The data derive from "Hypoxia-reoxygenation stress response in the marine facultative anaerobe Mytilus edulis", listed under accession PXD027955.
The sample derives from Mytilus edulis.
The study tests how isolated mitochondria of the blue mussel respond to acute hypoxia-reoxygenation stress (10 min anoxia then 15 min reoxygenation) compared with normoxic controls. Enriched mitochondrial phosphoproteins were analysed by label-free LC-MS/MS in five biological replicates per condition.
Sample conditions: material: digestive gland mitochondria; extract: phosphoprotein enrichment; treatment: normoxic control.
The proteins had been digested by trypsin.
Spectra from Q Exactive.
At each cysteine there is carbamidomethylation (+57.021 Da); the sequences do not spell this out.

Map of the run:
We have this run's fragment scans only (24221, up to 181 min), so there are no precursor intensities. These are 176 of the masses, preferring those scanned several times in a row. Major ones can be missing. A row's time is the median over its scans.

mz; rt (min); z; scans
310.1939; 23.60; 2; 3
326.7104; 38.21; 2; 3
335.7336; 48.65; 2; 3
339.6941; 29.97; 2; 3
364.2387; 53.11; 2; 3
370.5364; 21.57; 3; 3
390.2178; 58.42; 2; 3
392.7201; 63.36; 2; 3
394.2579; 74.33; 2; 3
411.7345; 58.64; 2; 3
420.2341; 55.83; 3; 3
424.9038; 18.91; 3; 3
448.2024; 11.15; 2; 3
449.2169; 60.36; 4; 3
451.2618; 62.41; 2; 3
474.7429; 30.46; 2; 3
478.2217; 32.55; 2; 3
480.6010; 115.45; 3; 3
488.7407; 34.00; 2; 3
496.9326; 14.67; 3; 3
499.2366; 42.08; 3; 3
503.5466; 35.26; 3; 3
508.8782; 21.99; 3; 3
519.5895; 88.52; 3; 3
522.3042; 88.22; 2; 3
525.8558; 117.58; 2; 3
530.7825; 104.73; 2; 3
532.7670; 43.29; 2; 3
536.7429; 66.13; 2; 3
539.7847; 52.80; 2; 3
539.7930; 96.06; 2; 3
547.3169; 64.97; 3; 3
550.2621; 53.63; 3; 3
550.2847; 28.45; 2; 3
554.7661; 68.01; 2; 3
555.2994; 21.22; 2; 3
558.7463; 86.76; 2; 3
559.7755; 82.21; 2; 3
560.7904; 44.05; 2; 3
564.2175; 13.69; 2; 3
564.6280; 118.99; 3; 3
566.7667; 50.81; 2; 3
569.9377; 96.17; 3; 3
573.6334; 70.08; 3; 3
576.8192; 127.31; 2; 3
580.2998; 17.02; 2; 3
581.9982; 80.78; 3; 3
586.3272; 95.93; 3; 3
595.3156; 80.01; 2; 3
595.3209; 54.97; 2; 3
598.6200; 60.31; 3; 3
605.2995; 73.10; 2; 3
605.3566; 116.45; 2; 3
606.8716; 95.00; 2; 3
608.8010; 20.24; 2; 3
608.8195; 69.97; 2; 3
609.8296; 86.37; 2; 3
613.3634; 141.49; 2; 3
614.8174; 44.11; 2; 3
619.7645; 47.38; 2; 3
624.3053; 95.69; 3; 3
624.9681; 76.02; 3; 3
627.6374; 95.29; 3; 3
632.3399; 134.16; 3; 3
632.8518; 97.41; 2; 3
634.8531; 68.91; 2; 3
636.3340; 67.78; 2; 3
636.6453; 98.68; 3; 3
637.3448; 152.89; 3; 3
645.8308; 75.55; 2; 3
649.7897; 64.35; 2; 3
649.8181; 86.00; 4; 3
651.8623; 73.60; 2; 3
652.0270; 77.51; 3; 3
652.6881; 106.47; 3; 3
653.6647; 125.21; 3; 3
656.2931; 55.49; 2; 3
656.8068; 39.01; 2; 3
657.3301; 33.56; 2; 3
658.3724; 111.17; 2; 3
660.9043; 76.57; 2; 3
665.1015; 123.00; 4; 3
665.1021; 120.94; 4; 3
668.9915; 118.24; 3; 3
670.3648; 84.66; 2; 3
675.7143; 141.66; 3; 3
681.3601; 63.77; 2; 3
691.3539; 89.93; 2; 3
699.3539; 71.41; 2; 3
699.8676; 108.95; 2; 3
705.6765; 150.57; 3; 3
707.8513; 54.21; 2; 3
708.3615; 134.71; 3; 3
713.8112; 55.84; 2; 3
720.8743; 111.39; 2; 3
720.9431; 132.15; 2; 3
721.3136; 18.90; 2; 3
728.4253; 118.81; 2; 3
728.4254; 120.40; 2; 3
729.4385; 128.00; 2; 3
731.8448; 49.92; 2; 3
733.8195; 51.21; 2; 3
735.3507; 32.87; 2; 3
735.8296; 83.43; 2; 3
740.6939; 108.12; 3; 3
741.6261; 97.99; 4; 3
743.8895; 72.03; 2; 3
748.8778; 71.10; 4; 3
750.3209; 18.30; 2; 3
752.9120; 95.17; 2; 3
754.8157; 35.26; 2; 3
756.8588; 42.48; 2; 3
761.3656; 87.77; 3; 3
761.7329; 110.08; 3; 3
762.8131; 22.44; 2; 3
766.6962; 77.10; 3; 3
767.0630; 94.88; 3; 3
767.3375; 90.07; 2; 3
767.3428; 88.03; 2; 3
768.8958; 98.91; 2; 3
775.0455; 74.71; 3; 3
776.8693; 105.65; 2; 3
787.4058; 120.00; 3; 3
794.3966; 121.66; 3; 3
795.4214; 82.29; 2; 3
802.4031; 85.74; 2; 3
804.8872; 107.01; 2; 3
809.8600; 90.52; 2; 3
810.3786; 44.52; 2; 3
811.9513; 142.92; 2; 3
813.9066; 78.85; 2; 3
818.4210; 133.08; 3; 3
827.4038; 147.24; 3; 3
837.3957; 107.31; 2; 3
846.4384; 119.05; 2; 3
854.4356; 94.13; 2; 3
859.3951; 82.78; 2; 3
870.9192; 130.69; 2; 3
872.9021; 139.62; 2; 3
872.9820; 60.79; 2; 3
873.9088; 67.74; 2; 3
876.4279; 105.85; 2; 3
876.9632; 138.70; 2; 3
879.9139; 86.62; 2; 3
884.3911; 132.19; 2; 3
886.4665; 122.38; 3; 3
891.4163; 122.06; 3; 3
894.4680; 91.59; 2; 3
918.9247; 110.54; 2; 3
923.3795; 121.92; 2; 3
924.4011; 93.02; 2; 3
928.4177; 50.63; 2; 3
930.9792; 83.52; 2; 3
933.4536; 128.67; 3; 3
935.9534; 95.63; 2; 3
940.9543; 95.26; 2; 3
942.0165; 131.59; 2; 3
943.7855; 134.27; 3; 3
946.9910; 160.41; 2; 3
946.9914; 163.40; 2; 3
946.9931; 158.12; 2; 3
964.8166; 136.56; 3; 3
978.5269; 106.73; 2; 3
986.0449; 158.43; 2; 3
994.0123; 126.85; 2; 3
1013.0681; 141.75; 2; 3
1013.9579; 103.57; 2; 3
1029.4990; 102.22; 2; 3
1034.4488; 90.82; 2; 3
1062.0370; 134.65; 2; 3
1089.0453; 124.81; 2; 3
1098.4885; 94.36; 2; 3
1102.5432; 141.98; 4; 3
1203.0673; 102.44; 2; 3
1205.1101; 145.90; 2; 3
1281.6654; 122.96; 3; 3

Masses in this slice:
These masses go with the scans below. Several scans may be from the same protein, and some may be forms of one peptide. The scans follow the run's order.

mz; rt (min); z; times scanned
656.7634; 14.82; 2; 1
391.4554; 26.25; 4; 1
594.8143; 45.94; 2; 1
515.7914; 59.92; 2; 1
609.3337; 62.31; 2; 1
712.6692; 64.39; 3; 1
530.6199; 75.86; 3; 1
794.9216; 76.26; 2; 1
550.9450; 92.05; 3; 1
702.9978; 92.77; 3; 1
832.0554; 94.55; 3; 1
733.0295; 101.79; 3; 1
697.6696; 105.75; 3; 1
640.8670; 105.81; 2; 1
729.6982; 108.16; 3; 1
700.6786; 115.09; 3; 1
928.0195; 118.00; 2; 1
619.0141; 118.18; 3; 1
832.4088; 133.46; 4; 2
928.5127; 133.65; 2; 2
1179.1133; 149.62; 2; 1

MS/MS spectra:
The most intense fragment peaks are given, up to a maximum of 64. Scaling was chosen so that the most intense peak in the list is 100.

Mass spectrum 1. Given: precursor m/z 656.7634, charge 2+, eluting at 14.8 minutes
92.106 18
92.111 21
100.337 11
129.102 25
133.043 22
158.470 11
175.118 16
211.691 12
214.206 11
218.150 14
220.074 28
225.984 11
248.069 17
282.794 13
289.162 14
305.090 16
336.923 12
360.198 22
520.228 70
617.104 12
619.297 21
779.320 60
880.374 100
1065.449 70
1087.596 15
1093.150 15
Suggested sequence: CSGQTCVCANR
Posterior probability: 0.99
Assignments: {"a1": 133.043, "y1": 175.118, "a2": 220.074, "b2": 248.069, "y2": 289.162, "b3": 305.090, "y3": 360.198, "y4": 520.228, "y5": 619.297, "y6": 779.320, "y7": 880.374, "y9": 1065.449}

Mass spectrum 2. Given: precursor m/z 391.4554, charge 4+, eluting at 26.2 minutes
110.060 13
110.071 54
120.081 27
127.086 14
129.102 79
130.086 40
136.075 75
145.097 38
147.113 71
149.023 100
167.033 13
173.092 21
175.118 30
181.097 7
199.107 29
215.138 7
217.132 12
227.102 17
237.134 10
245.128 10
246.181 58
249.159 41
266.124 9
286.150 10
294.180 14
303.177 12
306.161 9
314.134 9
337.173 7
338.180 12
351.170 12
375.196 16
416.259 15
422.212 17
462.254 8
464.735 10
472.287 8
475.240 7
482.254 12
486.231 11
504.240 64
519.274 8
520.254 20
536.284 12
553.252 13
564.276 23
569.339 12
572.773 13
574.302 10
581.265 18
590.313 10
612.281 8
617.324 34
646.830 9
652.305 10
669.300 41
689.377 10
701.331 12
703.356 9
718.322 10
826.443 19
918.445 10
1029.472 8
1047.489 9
Suggested sequence: ATPESLHHVQTDVK via the M+1 peak
Posterior probability: 0.99
Assignments: {"imm H": 110.071, "y1-H2O": 129.102, "y1-NH3": 130.086, "a2": 145.097, "y1": 147.113, "b2": 173.092, "y2": 246.181, "internal PES": 314.134, "internal SLH": 338.180, "y4": 462.254, "internal SLHH": 475.240, "y8^2": 482.254, "internal PESLH": 564.276, "y5": 590.313, "y11^2": 646.830, "y6": 689.377, "internal PESLHH": 701.331, "y7": 826.443}

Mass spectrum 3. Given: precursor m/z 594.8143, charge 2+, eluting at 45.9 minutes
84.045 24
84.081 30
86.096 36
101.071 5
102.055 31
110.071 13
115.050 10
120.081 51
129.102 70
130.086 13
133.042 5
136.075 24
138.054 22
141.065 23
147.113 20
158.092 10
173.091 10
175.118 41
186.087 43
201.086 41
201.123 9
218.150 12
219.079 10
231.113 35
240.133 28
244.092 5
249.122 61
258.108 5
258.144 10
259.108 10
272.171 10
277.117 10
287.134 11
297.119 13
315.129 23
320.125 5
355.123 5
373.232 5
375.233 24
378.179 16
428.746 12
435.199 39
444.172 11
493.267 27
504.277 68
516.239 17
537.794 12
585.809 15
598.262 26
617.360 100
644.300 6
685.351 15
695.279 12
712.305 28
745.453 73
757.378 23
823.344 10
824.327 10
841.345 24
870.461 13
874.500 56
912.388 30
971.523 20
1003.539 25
Suggested sequence: GGAEEKIESLR
Posterior probability: 0.99
Assignments: {"imm E-H2O": 84.045, "imm K-NH3": 84.081, "imm L/I": 86.096, "imm E": 102.055, "b2": 115.050, "a3": 158.092, "internal AE-CO": 173.091, "y1": 175.118, "b3": 186.087, "internal AE": 201.086, "internal SL": 201.123, "internal EK-H2O": 240.133, "internal GAE": 258.108, "internal EK": 258.144, "a4": 287.134, "b4-H2O": 297.119, "b4": 315.129, "y6^2": 373.232, "y3": 375.233, "y7-H2O^2": 428.746, "b5": 444.172, "y8-H2O^2": 493.267, "y4": 504.277, "y9^2": 537.794, "prec-H2O^2": 585.809, "y5": 617.360, "b7": 685.351, "y6": 745.453, "y7": 874.500, "y8": 1003.539}
Looks chimeric with: EFAENYGCAK (2+), giving y1 147.113, y2 218.150, b2 277.117, y3 378.179, y4 435.199, y5 598.262, y6 712.305, y7 841.345, y8 912.388

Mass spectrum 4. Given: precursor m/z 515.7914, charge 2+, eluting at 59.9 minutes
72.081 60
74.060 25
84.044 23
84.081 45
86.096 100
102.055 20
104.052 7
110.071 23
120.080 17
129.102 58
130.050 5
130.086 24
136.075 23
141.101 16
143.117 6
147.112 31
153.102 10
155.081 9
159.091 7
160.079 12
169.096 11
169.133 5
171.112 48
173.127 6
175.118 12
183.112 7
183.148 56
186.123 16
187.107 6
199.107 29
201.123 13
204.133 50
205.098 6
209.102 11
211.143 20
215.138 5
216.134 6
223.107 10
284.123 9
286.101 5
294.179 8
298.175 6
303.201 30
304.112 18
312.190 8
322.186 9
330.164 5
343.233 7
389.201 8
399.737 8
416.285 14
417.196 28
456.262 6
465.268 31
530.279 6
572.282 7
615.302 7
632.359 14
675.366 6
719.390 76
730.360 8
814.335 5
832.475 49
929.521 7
Suggested sequence: TPLSTDIVGK
Posterior probability: 0.99
Assignments: {"imm V": 72.081, "a1": 74.060, "imm K-NH3": 84.081, "imm L/I": 86.096, "y1-H2O": 129.102, "y1-NH3": 130.086, "y1": 147.112, "a2": 171.112, "internal LS-CO": 173.127, "internal LS-H2O": 183.112, "internal PL-CO": 183.148, "y2-H2O": 186.123, "y2-NH3": 187.107, "b2": 199.107, "internal LS": 201.123, "y2": 204.133, "internal PL": 211.143, "internal STD-H2O": 286.101, "b3-H2O": 294.179, "internal PLS": 298.175, "y3": 303.201, "internal STD": 304.112, "b3": 312.190, "internal TDI": 330.164, "y4": 416.285, "internal LSTD": 417.196, "y9-H2O^2": 456.262, "y9^2": 465.268, "y6": 632.359, "y7": 719.390, "y8": 832.475, "y9": 929.521}

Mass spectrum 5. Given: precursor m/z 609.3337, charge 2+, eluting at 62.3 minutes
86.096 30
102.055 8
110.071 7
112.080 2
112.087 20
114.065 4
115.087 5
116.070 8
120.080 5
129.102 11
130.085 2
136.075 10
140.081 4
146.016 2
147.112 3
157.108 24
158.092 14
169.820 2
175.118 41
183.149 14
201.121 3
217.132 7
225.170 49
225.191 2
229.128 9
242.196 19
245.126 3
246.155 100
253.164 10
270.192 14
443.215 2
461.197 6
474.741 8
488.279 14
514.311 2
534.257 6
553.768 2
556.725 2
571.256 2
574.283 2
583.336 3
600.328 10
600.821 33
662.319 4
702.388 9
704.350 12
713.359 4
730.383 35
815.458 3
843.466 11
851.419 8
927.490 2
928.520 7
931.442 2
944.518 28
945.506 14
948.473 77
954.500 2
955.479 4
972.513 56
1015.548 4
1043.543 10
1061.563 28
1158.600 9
Suggested sequence: RIPFSEIEAR
Posterior probability: 0.99
Assignments: {"imm L/I": 86.096, "imm E": 102.055, "imm R-NH3": 112.087, "imm F": 120.080, "y1-H2O": 157.108, "y1-NH3": 158.092, "y1": 175.118, "internal PF-CO": 217.132, "y2-NH3": 229.128, "a2": 242.196, "internal PF": 245.126, "y2": 246.155, "b2-NH3": 253.164, "b2": 270.192, "internal EIEA": 443.215, "internal PFSE": 461.197, "y8^2": 474.741, "y4": 488.279, "b4": 514.311, "internal PFSEI": 574.283, "b5-H2O": 583.336, "prec-H2O^2": 600.328, "prec-NH3^2": 600.821, "a6": 702.388, "y6": 704.350, "b6-NH3": 713.359, "b6": 730.383, "b7": 843.466, "y7": 851.419, "y8-NH3": 931.442, "a8": 944.518, "y8": 948.473, "b8-H2O": 954.500, "b8-NH3": 955.479, "b8": 972.513, "a9": 1015.548, "b9": 1043.543, "y9": 1061.563}

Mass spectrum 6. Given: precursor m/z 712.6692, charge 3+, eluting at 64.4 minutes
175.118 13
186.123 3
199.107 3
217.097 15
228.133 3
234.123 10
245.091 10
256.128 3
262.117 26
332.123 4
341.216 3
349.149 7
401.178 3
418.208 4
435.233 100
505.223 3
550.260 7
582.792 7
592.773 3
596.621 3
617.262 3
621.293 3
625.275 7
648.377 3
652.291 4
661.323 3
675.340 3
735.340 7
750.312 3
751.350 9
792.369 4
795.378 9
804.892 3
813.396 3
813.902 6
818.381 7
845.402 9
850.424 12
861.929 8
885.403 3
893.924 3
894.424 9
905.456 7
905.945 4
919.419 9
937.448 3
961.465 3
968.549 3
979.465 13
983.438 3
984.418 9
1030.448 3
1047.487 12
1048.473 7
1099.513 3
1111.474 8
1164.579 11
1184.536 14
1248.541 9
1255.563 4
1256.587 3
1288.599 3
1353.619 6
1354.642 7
Suggested sequence: FNSPTGLGIHQTM(+15.99)NADPYR via the M+1 peak
Posterior probability: 0.99
Assignments: {"y1": 175.118, "internal PT": 199.107, "internal GLG": 228.133, "a2": 234.123, "b2-NH3": 245.091, "internal PTG": 256.128, "b2": 262.117, "b3-NH3": 332.123, "internal GLGI": 341.216, "b3": 349.149, "y3-NH3": 418.208, "y3": 435.233, "y4": 550.260, "y5": 621.293, "y6": 735.340, "y7-CH4SO": 818.381, "y15^2": 845.402, "y16-CH4SO^2": 861.929, "y16^2": 893.924, "y16^2 M+1": 894.424, "y8-CH4SO": 919.419, "y17^2": 937.448, "y9-CH4SO": 1047.487, "y9": 1111.474, "y10-CH4SO": 1184.536, "y10": 1248.541, "y12-CH4SO": 1354.642}

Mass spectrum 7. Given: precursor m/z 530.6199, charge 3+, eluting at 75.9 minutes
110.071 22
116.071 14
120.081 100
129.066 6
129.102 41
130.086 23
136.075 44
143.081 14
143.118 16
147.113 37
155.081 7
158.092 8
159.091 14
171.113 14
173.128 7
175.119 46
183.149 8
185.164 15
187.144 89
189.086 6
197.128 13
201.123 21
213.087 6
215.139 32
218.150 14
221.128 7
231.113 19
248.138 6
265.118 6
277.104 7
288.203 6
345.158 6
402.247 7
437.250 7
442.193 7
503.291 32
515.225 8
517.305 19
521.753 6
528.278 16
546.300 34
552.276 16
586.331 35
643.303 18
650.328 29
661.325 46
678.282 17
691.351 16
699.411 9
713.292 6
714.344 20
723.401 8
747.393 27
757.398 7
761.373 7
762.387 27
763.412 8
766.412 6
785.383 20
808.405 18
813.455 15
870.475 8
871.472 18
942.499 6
Suggested sequence: TILGPTENIM(+15.99)TINR via the M+1 peak
Posterior probability: 0.90
Assignments: {"y1-NH3": 158.092, "y1": 175.119, "a2": 187.144, "b2-H2O": 197.128, "b2": 215.139, "y3": 402.247, "internal PTEN": 442.193, "y4": 503.291, "y5-CH4SO": 586.331, "y5": 650.328, "y6-CH4SO": 699.411, "y6": 763.412, "y7-CH4SO": 813.455, "y8-CH4SO": 942.499}

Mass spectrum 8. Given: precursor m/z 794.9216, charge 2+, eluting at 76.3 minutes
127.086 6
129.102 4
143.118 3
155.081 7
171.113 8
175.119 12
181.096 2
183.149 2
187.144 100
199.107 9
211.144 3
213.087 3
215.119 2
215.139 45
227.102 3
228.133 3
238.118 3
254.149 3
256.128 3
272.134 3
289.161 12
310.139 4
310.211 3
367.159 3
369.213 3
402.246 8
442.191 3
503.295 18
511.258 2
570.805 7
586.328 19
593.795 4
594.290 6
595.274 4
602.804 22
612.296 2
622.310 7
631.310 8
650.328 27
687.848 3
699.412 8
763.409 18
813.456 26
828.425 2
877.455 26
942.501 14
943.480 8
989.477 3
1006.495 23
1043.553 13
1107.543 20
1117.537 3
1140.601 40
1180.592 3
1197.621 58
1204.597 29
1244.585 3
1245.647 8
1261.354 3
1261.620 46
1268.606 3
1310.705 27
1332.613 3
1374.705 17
Suggested sequence: TILGPTENIM(+15.99)TINR
Posterior probability: 0.99
Assignments: {"internal GP-CO": 127.086, "internal LG-CO": 143.118, "internal GP": 155.081, "internal LG": 171.113, "y1": 175.119, "internal PT-H2O": 181.096, "a2": 187.144, "internal PT": 199.107, "b2": 215.139, "internal NI": 228.133, "internal GPT-H2O": 238.118, "internal GPT": 256.128, "y2-NH3": 272.134, "y2": 289.161, "b3-H2O": 310.211, "internal LGPT": 369.213, "y3": 402.246, "internal PTEN": 442.191, "y4": 503.295, "y10-CH4SO^2": 570.805, "y5-CH4SO": 586.328, "y10-H2O^2": 593.795, "y10-NH3^2": 594.290, "y10^2": 602.804, "y11-H2O^2": 622.310, "y11^2": 631.310, "y5": 650.328, "y12^2": 687.848, "y6-CH4SO": 699.412, "y6": 763.409, "y7-CH4SO": 813.456, "y7": 877.455, "y8-CH4SO": 942.501, "y8-NH3": 989.477, "y8": 1006.495, "y9-CH4SO": 1043.553, "y9": 1107.543, "y10-CH4SO": 1140.601, "y11-CH4SO": 1197.621, "y10": 1204.597, "y11-NH3": 1244.585, "y11": 1261.620, "y12-CH4SO": 1310.705, "y12": 1374.705}

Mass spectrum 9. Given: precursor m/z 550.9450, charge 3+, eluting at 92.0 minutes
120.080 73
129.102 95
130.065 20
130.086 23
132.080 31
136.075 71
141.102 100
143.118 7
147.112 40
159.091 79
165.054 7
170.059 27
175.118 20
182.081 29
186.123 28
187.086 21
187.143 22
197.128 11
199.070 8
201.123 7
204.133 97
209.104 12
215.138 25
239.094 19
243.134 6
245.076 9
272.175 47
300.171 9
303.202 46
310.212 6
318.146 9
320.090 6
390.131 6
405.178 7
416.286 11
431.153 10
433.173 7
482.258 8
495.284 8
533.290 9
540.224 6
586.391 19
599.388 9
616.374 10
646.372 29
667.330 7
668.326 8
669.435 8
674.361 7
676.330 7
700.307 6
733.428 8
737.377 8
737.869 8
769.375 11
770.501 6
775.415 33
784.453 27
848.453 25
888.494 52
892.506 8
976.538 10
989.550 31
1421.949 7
Suggested sequence: IWEDMKDM(+15.99)GLLVGK
Posterior probability: 0.99
Assignments: {"y1-H2O": 129.102, "y1-NH3": 130.086, "y1": 147.112, "imm W": 159.091, "y2-H2O": 186.123, "y2": 204.133, "a2": 272.175, "b2": 300.171, "y3": 303.202, "internal M(+15.99)GL": 318.146, "internal DM(+15.99)G": 320.090, "y4": 416.286, "internal WED": 431.153, "internal DM(+15.99)GL": 433.173, "y6": 586.391, "y12-H2O^2": 667.330, "y12^2": 676.330, "y7": 733.428, "y13-CH4SO^2": 737.377, "y13^2": 769.375, "y8-CH4SO": 784.453, "y8": 848.453, "y9": 976.538}

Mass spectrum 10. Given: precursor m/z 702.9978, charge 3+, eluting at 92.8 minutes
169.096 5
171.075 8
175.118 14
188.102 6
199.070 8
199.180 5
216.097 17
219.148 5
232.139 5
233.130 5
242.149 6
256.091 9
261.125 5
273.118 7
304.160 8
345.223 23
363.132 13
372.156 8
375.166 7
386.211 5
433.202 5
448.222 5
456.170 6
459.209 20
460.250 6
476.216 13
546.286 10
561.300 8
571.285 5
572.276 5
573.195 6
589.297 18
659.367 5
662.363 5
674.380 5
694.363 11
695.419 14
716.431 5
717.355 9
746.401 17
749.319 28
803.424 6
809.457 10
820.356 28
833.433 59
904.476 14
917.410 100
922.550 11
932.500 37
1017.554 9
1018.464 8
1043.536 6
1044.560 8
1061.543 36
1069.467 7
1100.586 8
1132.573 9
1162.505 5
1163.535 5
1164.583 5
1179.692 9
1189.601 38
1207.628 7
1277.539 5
Suggested sequence: TNM(+15.99)LLQLDGSTPACEDIGR
Posterior probability: 0.99
Assignments: {"internal PA": 169.096, "y1": 175.118, "a2": 188.102, "b2-NH3": 199.070, "b2": 216.097, "y2": 232.139, "internal M(+15.99)L-CO": 233.130, "internal LQ": 242.149, "internal M(+15.99)L": 261.125, "y3": 345.223, "b3": 363.132, "y6^2": 375.166, "a4": 448.222, "y8^2": 459.209, "y4": 460.250, "b4": 476.216, "a5": 561.300, "b5-H2O": 571.285, "b5-NH3": 572.276, "internal PACED": 573.195, "b5": 589.297, "b6": 717.355, "y6": 749.319, "y7": 820.356, "y8": 917.410, "y9": 1018.464, "y11": 1162.505, "y12": 1277.539}

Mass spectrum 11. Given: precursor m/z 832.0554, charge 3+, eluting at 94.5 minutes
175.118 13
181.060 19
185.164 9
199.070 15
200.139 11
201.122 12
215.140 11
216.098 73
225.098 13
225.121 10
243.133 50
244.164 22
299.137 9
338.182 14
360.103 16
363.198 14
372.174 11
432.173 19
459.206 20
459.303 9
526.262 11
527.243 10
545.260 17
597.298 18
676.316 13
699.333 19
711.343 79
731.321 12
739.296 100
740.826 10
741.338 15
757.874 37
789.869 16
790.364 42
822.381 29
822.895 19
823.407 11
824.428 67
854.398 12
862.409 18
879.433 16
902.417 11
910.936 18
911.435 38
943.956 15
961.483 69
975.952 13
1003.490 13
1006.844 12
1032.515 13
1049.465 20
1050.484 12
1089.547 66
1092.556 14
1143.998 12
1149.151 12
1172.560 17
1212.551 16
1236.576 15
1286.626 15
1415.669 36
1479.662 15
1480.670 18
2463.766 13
Suggested sequence: SQTDLELEVENM(+15.99)GAHLNAYTSR
Posterior probability: 0.99
Assignments: {"y1": 175.118, "b2-NH3": 199.070, "internal LE-CO": 215.140, "b2": 216.098, "internal LE": 243.133, "b3-H2O": 299.137, "y3": 363.198, "internal ELE": 372.174, "b4": 432.173, "internal TDLE": 459.206, "y4": 526.262, "b5-H2O": 527.243, "b5": 545.260, "y5": 597.298, "y6": 711.343, "y14-CH4SO^2": 757.874, "y14^2": 789.869, "y7": 824.428, "y15^2": 854.398, "y16-NH3^2": 902.417, "y16^2": 910.936, "y16^2 M+1": 911.435, "y8": 961.483, "b18-H2O^2": 975.952, "y9": 1032.515, "y10": 1089.547, "y11": 1236.576, "y12-CH4SO": 1286.626, "y13-CH4SO": 1415.669, "y13": 1479.662, "y13 M+1": 1480.670}

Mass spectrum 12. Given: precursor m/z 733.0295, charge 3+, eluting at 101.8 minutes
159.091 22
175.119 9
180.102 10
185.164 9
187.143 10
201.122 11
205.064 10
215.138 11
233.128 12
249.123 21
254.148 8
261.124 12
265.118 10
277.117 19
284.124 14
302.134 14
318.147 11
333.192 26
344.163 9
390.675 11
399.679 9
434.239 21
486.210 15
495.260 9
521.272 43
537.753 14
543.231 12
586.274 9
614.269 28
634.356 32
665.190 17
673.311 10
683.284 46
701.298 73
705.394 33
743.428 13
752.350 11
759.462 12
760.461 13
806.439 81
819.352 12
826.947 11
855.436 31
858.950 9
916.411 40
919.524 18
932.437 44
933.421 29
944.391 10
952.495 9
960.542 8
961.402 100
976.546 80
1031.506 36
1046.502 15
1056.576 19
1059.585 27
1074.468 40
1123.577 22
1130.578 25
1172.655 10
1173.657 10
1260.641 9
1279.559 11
Suggested sequence: NAYHGASPYLM(+15.99)GLTALSTWK
Posterior probability: 0.99
Assignments: {"imm W": 159.091, "internal LT-CO": 187.143, "internal LS": 201.122, "internal M(+15.99)G": 205.064, "internal LT": 215.138, "internal PY-CO": 233.128, "internal PY": 261.124, "internal LM(+15.99)G": 318.147, "y2": 333.192, "b8-H2O^2": 390.675, "b8^2": 399.679, "y3": 434.239, "b4": 486.210, "y4": 521.272, "b10^2": 537.753, "b5": 543.231, "a6": 586.274, "b6": 614.269, "y5": 634.356, "b7-H2O": 683.284, "b7": 701.298, "y6": 705.394, "y7": 806.439, "y8": 919.524, "b9-NH3": 944.391, "y9": 976.546, "y10-CH4SO": 1059.585, "y10": 1123.577}

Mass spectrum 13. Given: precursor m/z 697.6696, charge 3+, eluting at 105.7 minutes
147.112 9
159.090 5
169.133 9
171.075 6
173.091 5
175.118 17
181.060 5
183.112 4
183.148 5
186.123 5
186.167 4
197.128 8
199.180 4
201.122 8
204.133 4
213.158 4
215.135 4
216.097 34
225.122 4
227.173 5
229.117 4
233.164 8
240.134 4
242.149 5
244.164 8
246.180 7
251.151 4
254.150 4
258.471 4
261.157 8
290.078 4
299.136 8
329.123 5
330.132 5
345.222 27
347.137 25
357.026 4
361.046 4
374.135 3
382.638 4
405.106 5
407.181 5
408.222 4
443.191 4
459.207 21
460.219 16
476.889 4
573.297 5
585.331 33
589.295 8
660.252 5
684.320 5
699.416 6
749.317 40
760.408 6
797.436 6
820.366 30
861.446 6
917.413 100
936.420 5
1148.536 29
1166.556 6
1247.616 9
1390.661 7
Compared with scan 10, the neutral mass is about 15.98 Da lighter. Shared peaks include that scan's b2, y1, y3, y6, y7, y8 and y8^2.
Suggested sequence: TNMLLQLDGSTPACEDIGR
Posterior probability: 0.99
Assignments: {"y1": 175.118, "internal LL-CO": 199.180, "internal LD-CO": 201.122, "b2": 216.097, "internal LL": 227.173, "internal LD": 229.117, "internal LQ": 242.149, "internal CE": 290.078, "b3-H2O": 329.123, "y3": 345.222, "b3": 347.137, "internal CED": 405.106, "b4-NH3": 443.191, "y8^2": 459.207, "b4": 460.219, "b5": 573.297, "y5": 589.295, "y6": 749.317, "y7": 820.366, "y8": 917.413}

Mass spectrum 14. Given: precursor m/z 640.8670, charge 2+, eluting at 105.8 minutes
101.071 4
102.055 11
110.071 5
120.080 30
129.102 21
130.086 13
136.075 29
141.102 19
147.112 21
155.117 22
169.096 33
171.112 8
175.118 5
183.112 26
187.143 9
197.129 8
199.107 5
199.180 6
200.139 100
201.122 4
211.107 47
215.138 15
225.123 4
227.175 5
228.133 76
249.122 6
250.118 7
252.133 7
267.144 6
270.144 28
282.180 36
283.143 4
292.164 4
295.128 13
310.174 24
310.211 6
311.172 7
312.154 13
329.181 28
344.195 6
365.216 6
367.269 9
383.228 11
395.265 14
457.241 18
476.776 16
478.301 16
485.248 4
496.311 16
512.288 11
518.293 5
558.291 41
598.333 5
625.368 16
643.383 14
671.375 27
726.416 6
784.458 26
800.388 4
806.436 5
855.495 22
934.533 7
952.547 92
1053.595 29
Suggested sequence: NLTPALLTFYK
Posterior probability: 0.99
Assignments: {"imm F": 120.080, "y1-H2O": 129.102, "y1-NH3": 130.086, "imm Y": 136.075, "internal PA-CO": 141.102, "y1": 147.112, "internal PA": 169.096, "internal TP-CO": 171.112, "internal LT-CO": 187.143, "internal LT-H2O": 197.129, "internal TP": 199.107, "internal LL-CO": 199.180, "a2": 200.139, "b2-NH3": 211.107, "internal LT": 215.138, "internal LL": 227.175, "b2": 228.133, "internal TF": 249.122, "internal TPA-H2O": 252.133, "internal TPA": 270.144, "internal PAL": 282.180, "y2-H2O": 292.164, "y2": 310.174, "b3-H2O": 311.172, "b3-NH3": 312.154, "b3": 329.181, "internal LTPA": 383.228, "internal PALL": 395.265, "y3": 457.241, "y8^2": 476.776, "internal PALLT": 496.311, "y9-H2O^2": 518.293, "y4": 558.291, "internal PALLTF": 643.383, "y5": 671.375, "y6": 784.458, "y7": 855.495, "y8-H2O": 934.533, "y8": 952.547, "y9": 1053.595}

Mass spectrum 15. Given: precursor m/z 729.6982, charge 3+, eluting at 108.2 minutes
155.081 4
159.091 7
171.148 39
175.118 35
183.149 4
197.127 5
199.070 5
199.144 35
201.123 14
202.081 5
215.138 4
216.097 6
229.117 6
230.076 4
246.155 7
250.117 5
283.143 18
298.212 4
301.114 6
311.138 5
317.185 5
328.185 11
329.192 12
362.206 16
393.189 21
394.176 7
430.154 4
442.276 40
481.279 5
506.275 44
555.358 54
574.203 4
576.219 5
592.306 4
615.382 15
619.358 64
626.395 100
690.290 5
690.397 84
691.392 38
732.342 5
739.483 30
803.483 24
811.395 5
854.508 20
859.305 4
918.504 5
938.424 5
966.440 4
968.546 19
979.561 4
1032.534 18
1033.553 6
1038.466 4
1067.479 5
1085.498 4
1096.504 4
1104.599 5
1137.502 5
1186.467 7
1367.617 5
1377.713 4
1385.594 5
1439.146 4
Suggested sequence: VVYFTNSGSEANDLALLM(+15.99)AR
Posterior probability: 0.99
Assignments: {"a2": 171.148, "y1": 175.118, "b2": 199.144, "internal DL-CO": 201.123, "internal NS": 202.081, "internal TN": 216.097, "internal DL": 229.117, "internal ND": 230.076, "y2": 246.155, "internal YF-CO": 283.143, "internal LAL": 298.212, "internal AND": 301.114, "internal YF": 311.138, "y3-CH4SO": 329.192, "b3": 362.206, "y3": 393.189, "internal EAND": 430.154, "y4-CH4SO": 442.276, "y4": 506.275, "y5-CH4SO": 555.358, "b5-H2O": 592.306, "y5": 619.358, "y6-CH4SO": 626.395, "y6": 690.397, "y7-CH4SO": 739.483, "y7": 803.483, "b7": 811.395, "y8-CH4SO": 854.508, "y8": 918.504, "b9-NH3": 938.424, "y9-CH4SO": 968.546}

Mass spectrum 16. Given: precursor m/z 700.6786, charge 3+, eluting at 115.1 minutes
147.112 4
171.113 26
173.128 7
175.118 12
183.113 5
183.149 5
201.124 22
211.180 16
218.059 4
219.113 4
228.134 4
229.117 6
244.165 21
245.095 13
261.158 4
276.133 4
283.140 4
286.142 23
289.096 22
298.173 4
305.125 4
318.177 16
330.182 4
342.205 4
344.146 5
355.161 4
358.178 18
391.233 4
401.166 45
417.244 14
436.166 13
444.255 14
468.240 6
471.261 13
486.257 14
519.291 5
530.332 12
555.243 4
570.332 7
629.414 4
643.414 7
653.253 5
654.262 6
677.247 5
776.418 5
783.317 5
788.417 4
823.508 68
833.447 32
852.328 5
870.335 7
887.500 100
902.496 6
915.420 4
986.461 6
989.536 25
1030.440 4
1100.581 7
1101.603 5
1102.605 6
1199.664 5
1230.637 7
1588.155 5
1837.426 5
Suggested sequence: CGAFFAESIQGVGGTVQFPK
Posterior probability: 0.99
Assignments: {"y1": 147.112, "b2": 218.059, "y2": 244.165, "internal GAF": 276.133, "b3": 289.096, "y3": 391.233, "b4": 436.166, "y4": 519.291, "b6": 654.262, "y7": 776.418, "b7": 783.317, "y8": 833.447, "b8-H2O": 852.328, "b8": 870.335, "y10": 989.536, "y11-NH3": 1100.581}
Looks chimeric with: GIDDIPM(+15.99)ILVGNK (2+), giving b2 171.113, b3 286.142, y3 318.177, b4 401.166, y4 417.244, y5 530.332, y6 643.414, y8 887.500, y11 1230.637

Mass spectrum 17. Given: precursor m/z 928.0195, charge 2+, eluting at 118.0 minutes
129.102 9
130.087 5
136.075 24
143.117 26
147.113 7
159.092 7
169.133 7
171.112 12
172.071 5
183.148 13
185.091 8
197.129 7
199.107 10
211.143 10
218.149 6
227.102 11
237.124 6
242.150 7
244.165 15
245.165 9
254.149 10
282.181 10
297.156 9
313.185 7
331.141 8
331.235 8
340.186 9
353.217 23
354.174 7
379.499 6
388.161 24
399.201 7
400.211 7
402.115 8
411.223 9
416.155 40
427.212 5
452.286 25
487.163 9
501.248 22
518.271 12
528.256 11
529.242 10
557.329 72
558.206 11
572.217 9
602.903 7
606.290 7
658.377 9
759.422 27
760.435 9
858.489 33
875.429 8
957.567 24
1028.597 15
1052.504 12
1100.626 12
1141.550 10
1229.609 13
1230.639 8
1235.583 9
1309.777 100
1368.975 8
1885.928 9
Suggested sequence: GIGNGFPLAAVVTTPEIAK
Posterior probability: 0.99
Assignments: {"y1-H2O": 129.102, "y1-NH3": 130.087, "a2": 143.117, "y1": 147.113, "b2": 171.112, "internal GN": 172.071, "internal PL-CO": 183.148, "internal TP": 199.107, "internal PL": 211.143, "y2": 218.149, "internal PE": 227.102, "internal AAV": 242.150, "internal PLA": 282.181, "y3": 331.235, "internal PEI": 340.186, "internal PLAA": 353.217, "b5": 399.201, "internal PEIA": 411.223, "internal PLAAV": 452.286, "b6-H2O": 528.256, "b6-NH3": 529.242, "y5": 557.329, "y6": 658.377, "y7": 759.422, "y8": 858.489, "y9": 957.567, "y10": 1028.597, "y13": 1309.777}

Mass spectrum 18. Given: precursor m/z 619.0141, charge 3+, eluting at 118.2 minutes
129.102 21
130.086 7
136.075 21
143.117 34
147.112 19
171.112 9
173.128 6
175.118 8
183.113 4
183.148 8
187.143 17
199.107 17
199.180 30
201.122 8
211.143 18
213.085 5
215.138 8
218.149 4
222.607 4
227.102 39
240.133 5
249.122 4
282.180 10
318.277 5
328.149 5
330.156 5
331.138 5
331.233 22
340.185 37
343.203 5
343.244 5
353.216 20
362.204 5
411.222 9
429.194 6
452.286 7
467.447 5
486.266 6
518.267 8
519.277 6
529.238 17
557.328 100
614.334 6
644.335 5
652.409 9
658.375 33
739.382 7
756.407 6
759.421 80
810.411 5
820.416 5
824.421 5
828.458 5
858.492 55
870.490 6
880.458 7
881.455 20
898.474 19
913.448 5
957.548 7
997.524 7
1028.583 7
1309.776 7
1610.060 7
The same neutral mass as scan 17, in a different charge state and at about the same time. Recurring here: that scan's y3, y5, y6, y7, y8, y9, y10 and y13.
Suggested sequence: GIGNGFPLAAVVTTPEIAK
Posterior probability: 0.99
Assignments: {"y1-H2O": 129.102, "y1-NH3": 130.086, "a2": 143.117, "y1": 147.112, "b2": 171.112, "internal PL-CO": 183.148, "internal TP": 199.107, "y2-NH3": 201.122, "internal PL": 211.143, "y2": 218.149, "internal PE": 227.102, "internal PLA": 282.180, "internal TPE": 328.149, "y3": 331.233, "internal PEI": 340.185, "internal PLAA": 353.216, "internal PEIA": 411.222, "internal TTPE": 429.194, "internal PLAAV": 452.286, "b6-NH3": 529.238, "y5": 557.328, "y6": 658.375, "b8-NH3": 739.382, "b8": 756.407, "y7": 759.421, "b9-NH3": 810.411, "y8": 858.492, "b10-H2O": 880.458, "b10-NH3": 881.455, "b10": 898.474, "y9": 957.548, "y10": 1028.583, "y13": 1309.776}

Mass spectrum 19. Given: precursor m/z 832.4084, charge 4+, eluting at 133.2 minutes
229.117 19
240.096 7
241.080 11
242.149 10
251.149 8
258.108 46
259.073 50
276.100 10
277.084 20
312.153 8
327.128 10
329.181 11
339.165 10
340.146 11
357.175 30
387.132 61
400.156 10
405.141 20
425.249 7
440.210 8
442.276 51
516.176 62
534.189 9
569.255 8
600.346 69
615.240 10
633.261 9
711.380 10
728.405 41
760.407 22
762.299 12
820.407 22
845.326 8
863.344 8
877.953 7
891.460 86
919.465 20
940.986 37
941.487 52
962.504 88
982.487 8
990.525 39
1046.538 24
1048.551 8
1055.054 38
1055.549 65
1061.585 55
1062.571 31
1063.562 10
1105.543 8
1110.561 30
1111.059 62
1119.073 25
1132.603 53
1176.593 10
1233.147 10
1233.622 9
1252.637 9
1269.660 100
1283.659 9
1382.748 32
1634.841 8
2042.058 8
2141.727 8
Suggested sequence: EM(+15.99)QEVETNLQEVVFDHLHAVAYQGTPLGR
Posterior probability: 0.99
Assignments: {"internal EV": 229.117, "internal QE-H2O": 240.096, "internal LQ": 242.149, "internal HL": 251.149, "internal QE": 258.108, "b2-H2O": 259.073, "internal M(+15.99)Q": 276.100, "b2": 277.084, "internal TNL": 329.181, "internal QEV-H2O": 339.165, "internal QEV": 357.175, "b3-H2O": 387.132, "b3": 405.141, "y4-NH3": 425.249, "y4": 442.276, "b4-H2O": 516.176, "b4": 534.189, "b5-CH4SO": 569.255, "y6": 600.346, "b5-H2O": 615.240, "b5": 633.261, "y7-NH3": 711.380, "y7": 728.405, "y14^2": 760.407, "b6": 762.299, "b7-H2O": 845.326, "b7": 863.344, "y8": 891.460, "y17^2": 940.986, "y17^2 M+1": 941.487, "y9": 962.504, "y18^2": 990.525, "y19-NH3^2": 1046.538, "y19^2": 1055.054, "y19^2 M+1": 1055.549, "y10": 1061.585, "y20-NH3^2": 1110.561, "y20-NH3^2 M+1": 1111.059, "y20^2": 1119.073, "y11": 1132.603, "y12-NH3": 1252.637, "y12": 1269.660, "y13": 1382.748, "y15": 1634.841}

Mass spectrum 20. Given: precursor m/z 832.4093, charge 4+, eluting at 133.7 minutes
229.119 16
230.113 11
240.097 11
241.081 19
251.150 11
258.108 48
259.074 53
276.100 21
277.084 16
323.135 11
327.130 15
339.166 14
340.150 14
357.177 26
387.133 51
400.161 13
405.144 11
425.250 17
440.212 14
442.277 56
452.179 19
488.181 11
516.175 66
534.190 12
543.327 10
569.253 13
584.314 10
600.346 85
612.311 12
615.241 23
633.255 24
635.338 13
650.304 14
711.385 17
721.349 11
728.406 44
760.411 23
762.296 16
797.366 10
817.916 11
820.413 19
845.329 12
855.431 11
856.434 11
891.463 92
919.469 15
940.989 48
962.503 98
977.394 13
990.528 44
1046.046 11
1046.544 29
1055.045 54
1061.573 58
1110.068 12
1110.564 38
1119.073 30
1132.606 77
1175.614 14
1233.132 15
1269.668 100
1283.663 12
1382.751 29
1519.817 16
The same precursor as scan 19. The peaks in common include that scan's y11, y12, y13, y14^2, y17^2, y18^2, y19^2 and y20^2.
Suggested sequence: EM(+15.99)QEVETNLQEVVFDHLHAVAYQGTPLGR
Posterior probability: 0.99
Assignments: {"internal EV": 229.119, "internal QE-CO": 230.113, "internal QE-H2O": 240.097, "internal HL": 251.150, "internal QE": 258.108, "b2-H2O": 259.074, "internal M(+15.99)Q": 276.100, "b2": 277.084, "internal QEV-H2O": 339.166, "internal QEV": 357.177, "b3-H2O": 387.133, "internal FDH": 400.161, "b3": 405.144, "y4-NH3": 425.250, "y4": 442.277, "b4-H2O": 516.175, "b4": 534.190, "y5": 543.327, "b5-CH4SO": 569.253, "y6": 600.346, "b5-H2O": 615.241, "b5": 633.255, "y12^2": 635.338, "y7-NH3": 711.385, "y7": 728.406, "y14^2": 760.411, "b6": 762.296, "y15^2": 817.916, "b7-H2O": 845.329, "y8": 891.463, "y17^2": 940.989, "y9": 962.503, "b8": 977.394, "y18^2": 990.528, "y19-H2O^2": 1046.046, "y19-NH3^2": 1046.544, "y19^2": 1055.045, "y10": 1061.573, "y20-H2O^2": 1110.068, "y20-NH3^2": 1110.564, "y20^2": 1119.073, "y11": 1132.606, "y21^2": 1175.614, "y12": 1269.668, "y13": 1382.751, "y14": 1519.817}

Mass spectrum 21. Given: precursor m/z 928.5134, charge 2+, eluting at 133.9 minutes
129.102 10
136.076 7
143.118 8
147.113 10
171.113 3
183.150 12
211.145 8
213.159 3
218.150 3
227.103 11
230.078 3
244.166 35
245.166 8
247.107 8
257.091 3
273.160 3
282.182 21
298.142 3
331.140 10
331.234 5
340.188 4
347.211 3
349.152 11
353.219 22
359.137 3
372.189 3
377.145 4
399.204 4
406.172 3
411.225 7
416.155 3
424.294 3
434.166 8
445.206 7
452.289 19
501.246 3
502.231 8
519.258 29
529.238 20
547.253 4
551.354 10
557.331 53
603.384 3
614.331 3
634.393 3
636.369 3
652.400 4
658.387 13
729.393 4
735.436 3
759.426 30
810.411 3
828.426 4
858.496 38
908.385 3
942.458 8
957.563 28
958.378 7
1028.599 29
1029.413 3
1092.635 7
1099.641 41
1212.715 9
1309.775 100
Compared with scan 17, the neutral mass is about 0.99 Da heavier. The peaks in common include that scan's y2, y3, y5, y7, y8, y9, y10 and y13.
Suggested sequence: GIGN(+0.98)GFPLAAVVTTPEIAK
Posterior probability: 0.90
Assignments: {"y1-H2O": 129.102, "a2": 143.118, "y1": 147.113, "b2": 171.113, "internal PL-CO": 183.150, "internal PL": 211.145, "y2": 218.150, "internal PE": 227.103, "internal GN(+0.98)G": 230.078, "internal PLA": 282.182, "y3": 331.234, "internal PEI": 340.188, "internal PLAA": 353.219, "internal GN(+0.98)GF": 377.145, "internal PEIA": 411.225, "internal PLAAV": 452.289, "a6": 519.258, "b6-H2O": 529.238, "b6": 547.253, "internal PLAAVV": 551.354, "y5": 557.331, "y7": 759.426, "b9-H2O": 810.411, "b9": 828.426, "y8": 858.496, "y9": 957.563, "y10": 1028.599, "y11": 1099.641, "y12": 1212.715, "y13": 1309.775}

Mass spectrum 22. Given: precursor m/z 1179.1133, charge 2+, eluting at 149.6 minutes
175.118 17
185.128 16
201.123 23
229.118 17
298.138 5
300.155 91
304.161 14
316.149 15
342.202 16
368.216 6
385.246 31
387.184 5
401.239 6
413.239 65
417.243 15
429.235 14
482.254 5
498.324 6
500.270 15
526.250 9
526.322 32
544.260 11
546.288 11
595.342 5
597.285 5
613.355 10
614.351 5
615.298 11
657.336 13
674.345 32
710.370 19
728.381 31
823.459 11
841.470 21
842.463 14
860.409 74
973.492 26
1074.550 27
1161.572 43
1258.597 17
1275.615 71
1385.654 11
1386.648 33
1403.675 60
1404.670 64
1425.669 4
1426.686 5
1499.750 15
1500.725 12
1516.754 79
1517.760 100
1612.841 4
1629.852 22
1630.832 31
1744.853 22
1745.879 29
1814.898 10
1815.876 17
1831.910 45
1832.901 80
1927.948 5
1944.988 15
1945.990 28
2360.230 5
Suggested sequence: AIDILSDILQNSTLGEQEIER
Posterior probability: 0.99
Assignments: {"y1": 175.118, "b2": 185.128, "internal LS": 201.123, "internal ID": 229.118, "internal LSD-H2O": 298.138, "b3": 300.155, "y2": 304.161, "internal LSD": 316.149, "internal IDI": 342.202, "a4": 385.246, "b4": 413.239, "y3": 417.243, "internal DILS": 429.235, "a5": 498.324, "b5": 526.322, "y4": 546.288, "b6-H2O": 595.342, "b6": 613.355, "y5": 674.345, "b7-H2O": 710.370, "b7": 728.381, "b8-H2O": 823.459, "b8": 841.470, "y7": 860.409, "y8": 973.492, "y9": 1074.550, "y10": 1161.572, "y11-NH3": 1258.597, "y11": 1275.615, "y12-H2O": 1385.654, "y12-NH3": 1386.648, "y12": 1403.675, "y12 M+1": 1404.670, "y13": 1516.754, "y13 M+1": 1517.760, "y14": 1629.852, "y15": 1744.853, "y16": 1831.910, "y16 M+1": 1832.901, "y17-NH3": 1927.948, "y17": 1944.988, "y17 M+1": 1945.990}

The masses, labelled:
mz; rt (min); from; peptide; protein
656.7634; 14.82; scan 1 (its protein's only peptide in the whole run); CSGQTCVCANR; Succinate-semialdehyde dehydrogenase (A0A8S3QK55) (rests on one peptide)
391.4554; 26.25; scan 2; ATPESLHHVQTDVK via the M+1 peak; Thymosin beta (A0A8S3RLW7)
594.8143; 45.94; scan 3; GGAEEKIESLR; Succinate--CoA ligase [ADP/GDP-forming] subunit alpha, mitochondrial (A0A8S3R089)
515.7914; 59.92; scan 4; TPLSTDIVGK; Alanine--glyoxylate aminotransferase 2, mitochondrial (A0A8S3VH07)
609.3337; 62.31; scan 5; RIPFSEIEAR; PMPCB (A0A8S3U3K4)
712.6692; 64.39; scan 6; FNSPTGLGIHQTM(+15.99)NADPYR via the M+1 peak; Alanine--glyoxylate aminotransferase 2, mitochondrial (A0A8S3VH07)
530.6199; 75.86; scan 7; TILGPTENIM(+15.99)TINR via the M+1 peak; PMPCB (A0A8S3U3K4)
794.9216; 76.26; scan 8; TILGPTENIM(+15.99)TINR; PMPCB (A0A8S3U3K4)
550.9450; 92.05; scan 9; IWEDMKDM(+15.99)GLLVGK; Alanine--glyoxylate aminotransferase 2, mitochondrial (A0A8S3VH07)
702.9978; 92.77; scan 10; TNM(+15.99)LLQLDGSTPACEDIGR; PMPCB (A0A8S3U3K4)
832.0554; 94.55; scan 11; SQTDLELEVENM(+15.99)GAHLNAYTSR; PMPCB (A0A8S3U3K4)
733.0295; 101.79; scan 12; NAYHGASPYLM(+15.99)GLTALSTWK; Alanine--glyoxylate aminotransferase 2, mitochondrial (A0A8S3VH07)
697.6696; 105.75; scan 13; TNMLLQLDGSTPACEDIGR; PMPCB (A0A8S3U3K4)
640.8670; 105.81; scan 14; NLTPALLTFYK; Alanine--glyoxylate aminotransferase 2, mitochondrial (A0A8S3VH07)
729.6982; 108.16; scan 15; VVYFTNSGSEANDLALLM(+15.99)AR; Alanine--glyoxylate aminotransferase 2, mitochondrial (A0A8S3VH07)
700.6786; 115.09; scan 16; CGAFFAESIQGVGGTVQFPK; Alanine--glyoxylate aminotransferase 2, mitochondrial (A0A8S3VH07)
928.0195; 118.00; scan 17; GIGNGFPLAAVVTTPEIAK; Alanine--glyoxylate aminotransferase 2, mitochondrial (A0A8S3VH07)
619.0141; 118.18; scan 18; GIGNGFPLAAVVTTPEIAK; Alanine--glyoxylate aminotransferase 2, mitochondrial (A0A8S3VH07)
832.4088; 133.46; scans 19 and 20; EM(+15.99)QEVETNLQEVVFDHLHAVAYQGTPLGR; PMPCB (A0A8S3U3K4)
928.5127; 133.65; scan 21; GIGN(+0.98)GFPLAAVVTTPEIAK; Alanine--glyoxylate aminotransferase 2, mitochondrial (A0A8S3VH07)
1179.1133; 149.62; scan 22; AIDILSDILQNSTLGEQEIER; PMPCB (A0A8S3U3K4)

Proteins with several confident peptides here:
- Scans 4, 6, 9, 12, 14, 15, 16, 17, 18 and 21: 8 peptides of Alanine--glyoxylate aminotransferase 2, mitochondrial (MEDL_64462, A0A8S3VH07). These scans cover residues 57-67, 147-166, 179-217, 267-286, 337-355 and 435-458 of its 477 residues.
- Scans 5, 7, 8, 10, 11, 13, 19, 20 and 22: 6 peptides of PMPCB (MEDL_52818, A0A8S3U3K4). These scans cover residues 56-77, 140-160, 168-210, 380-398 and 406-415 of its 463 residues.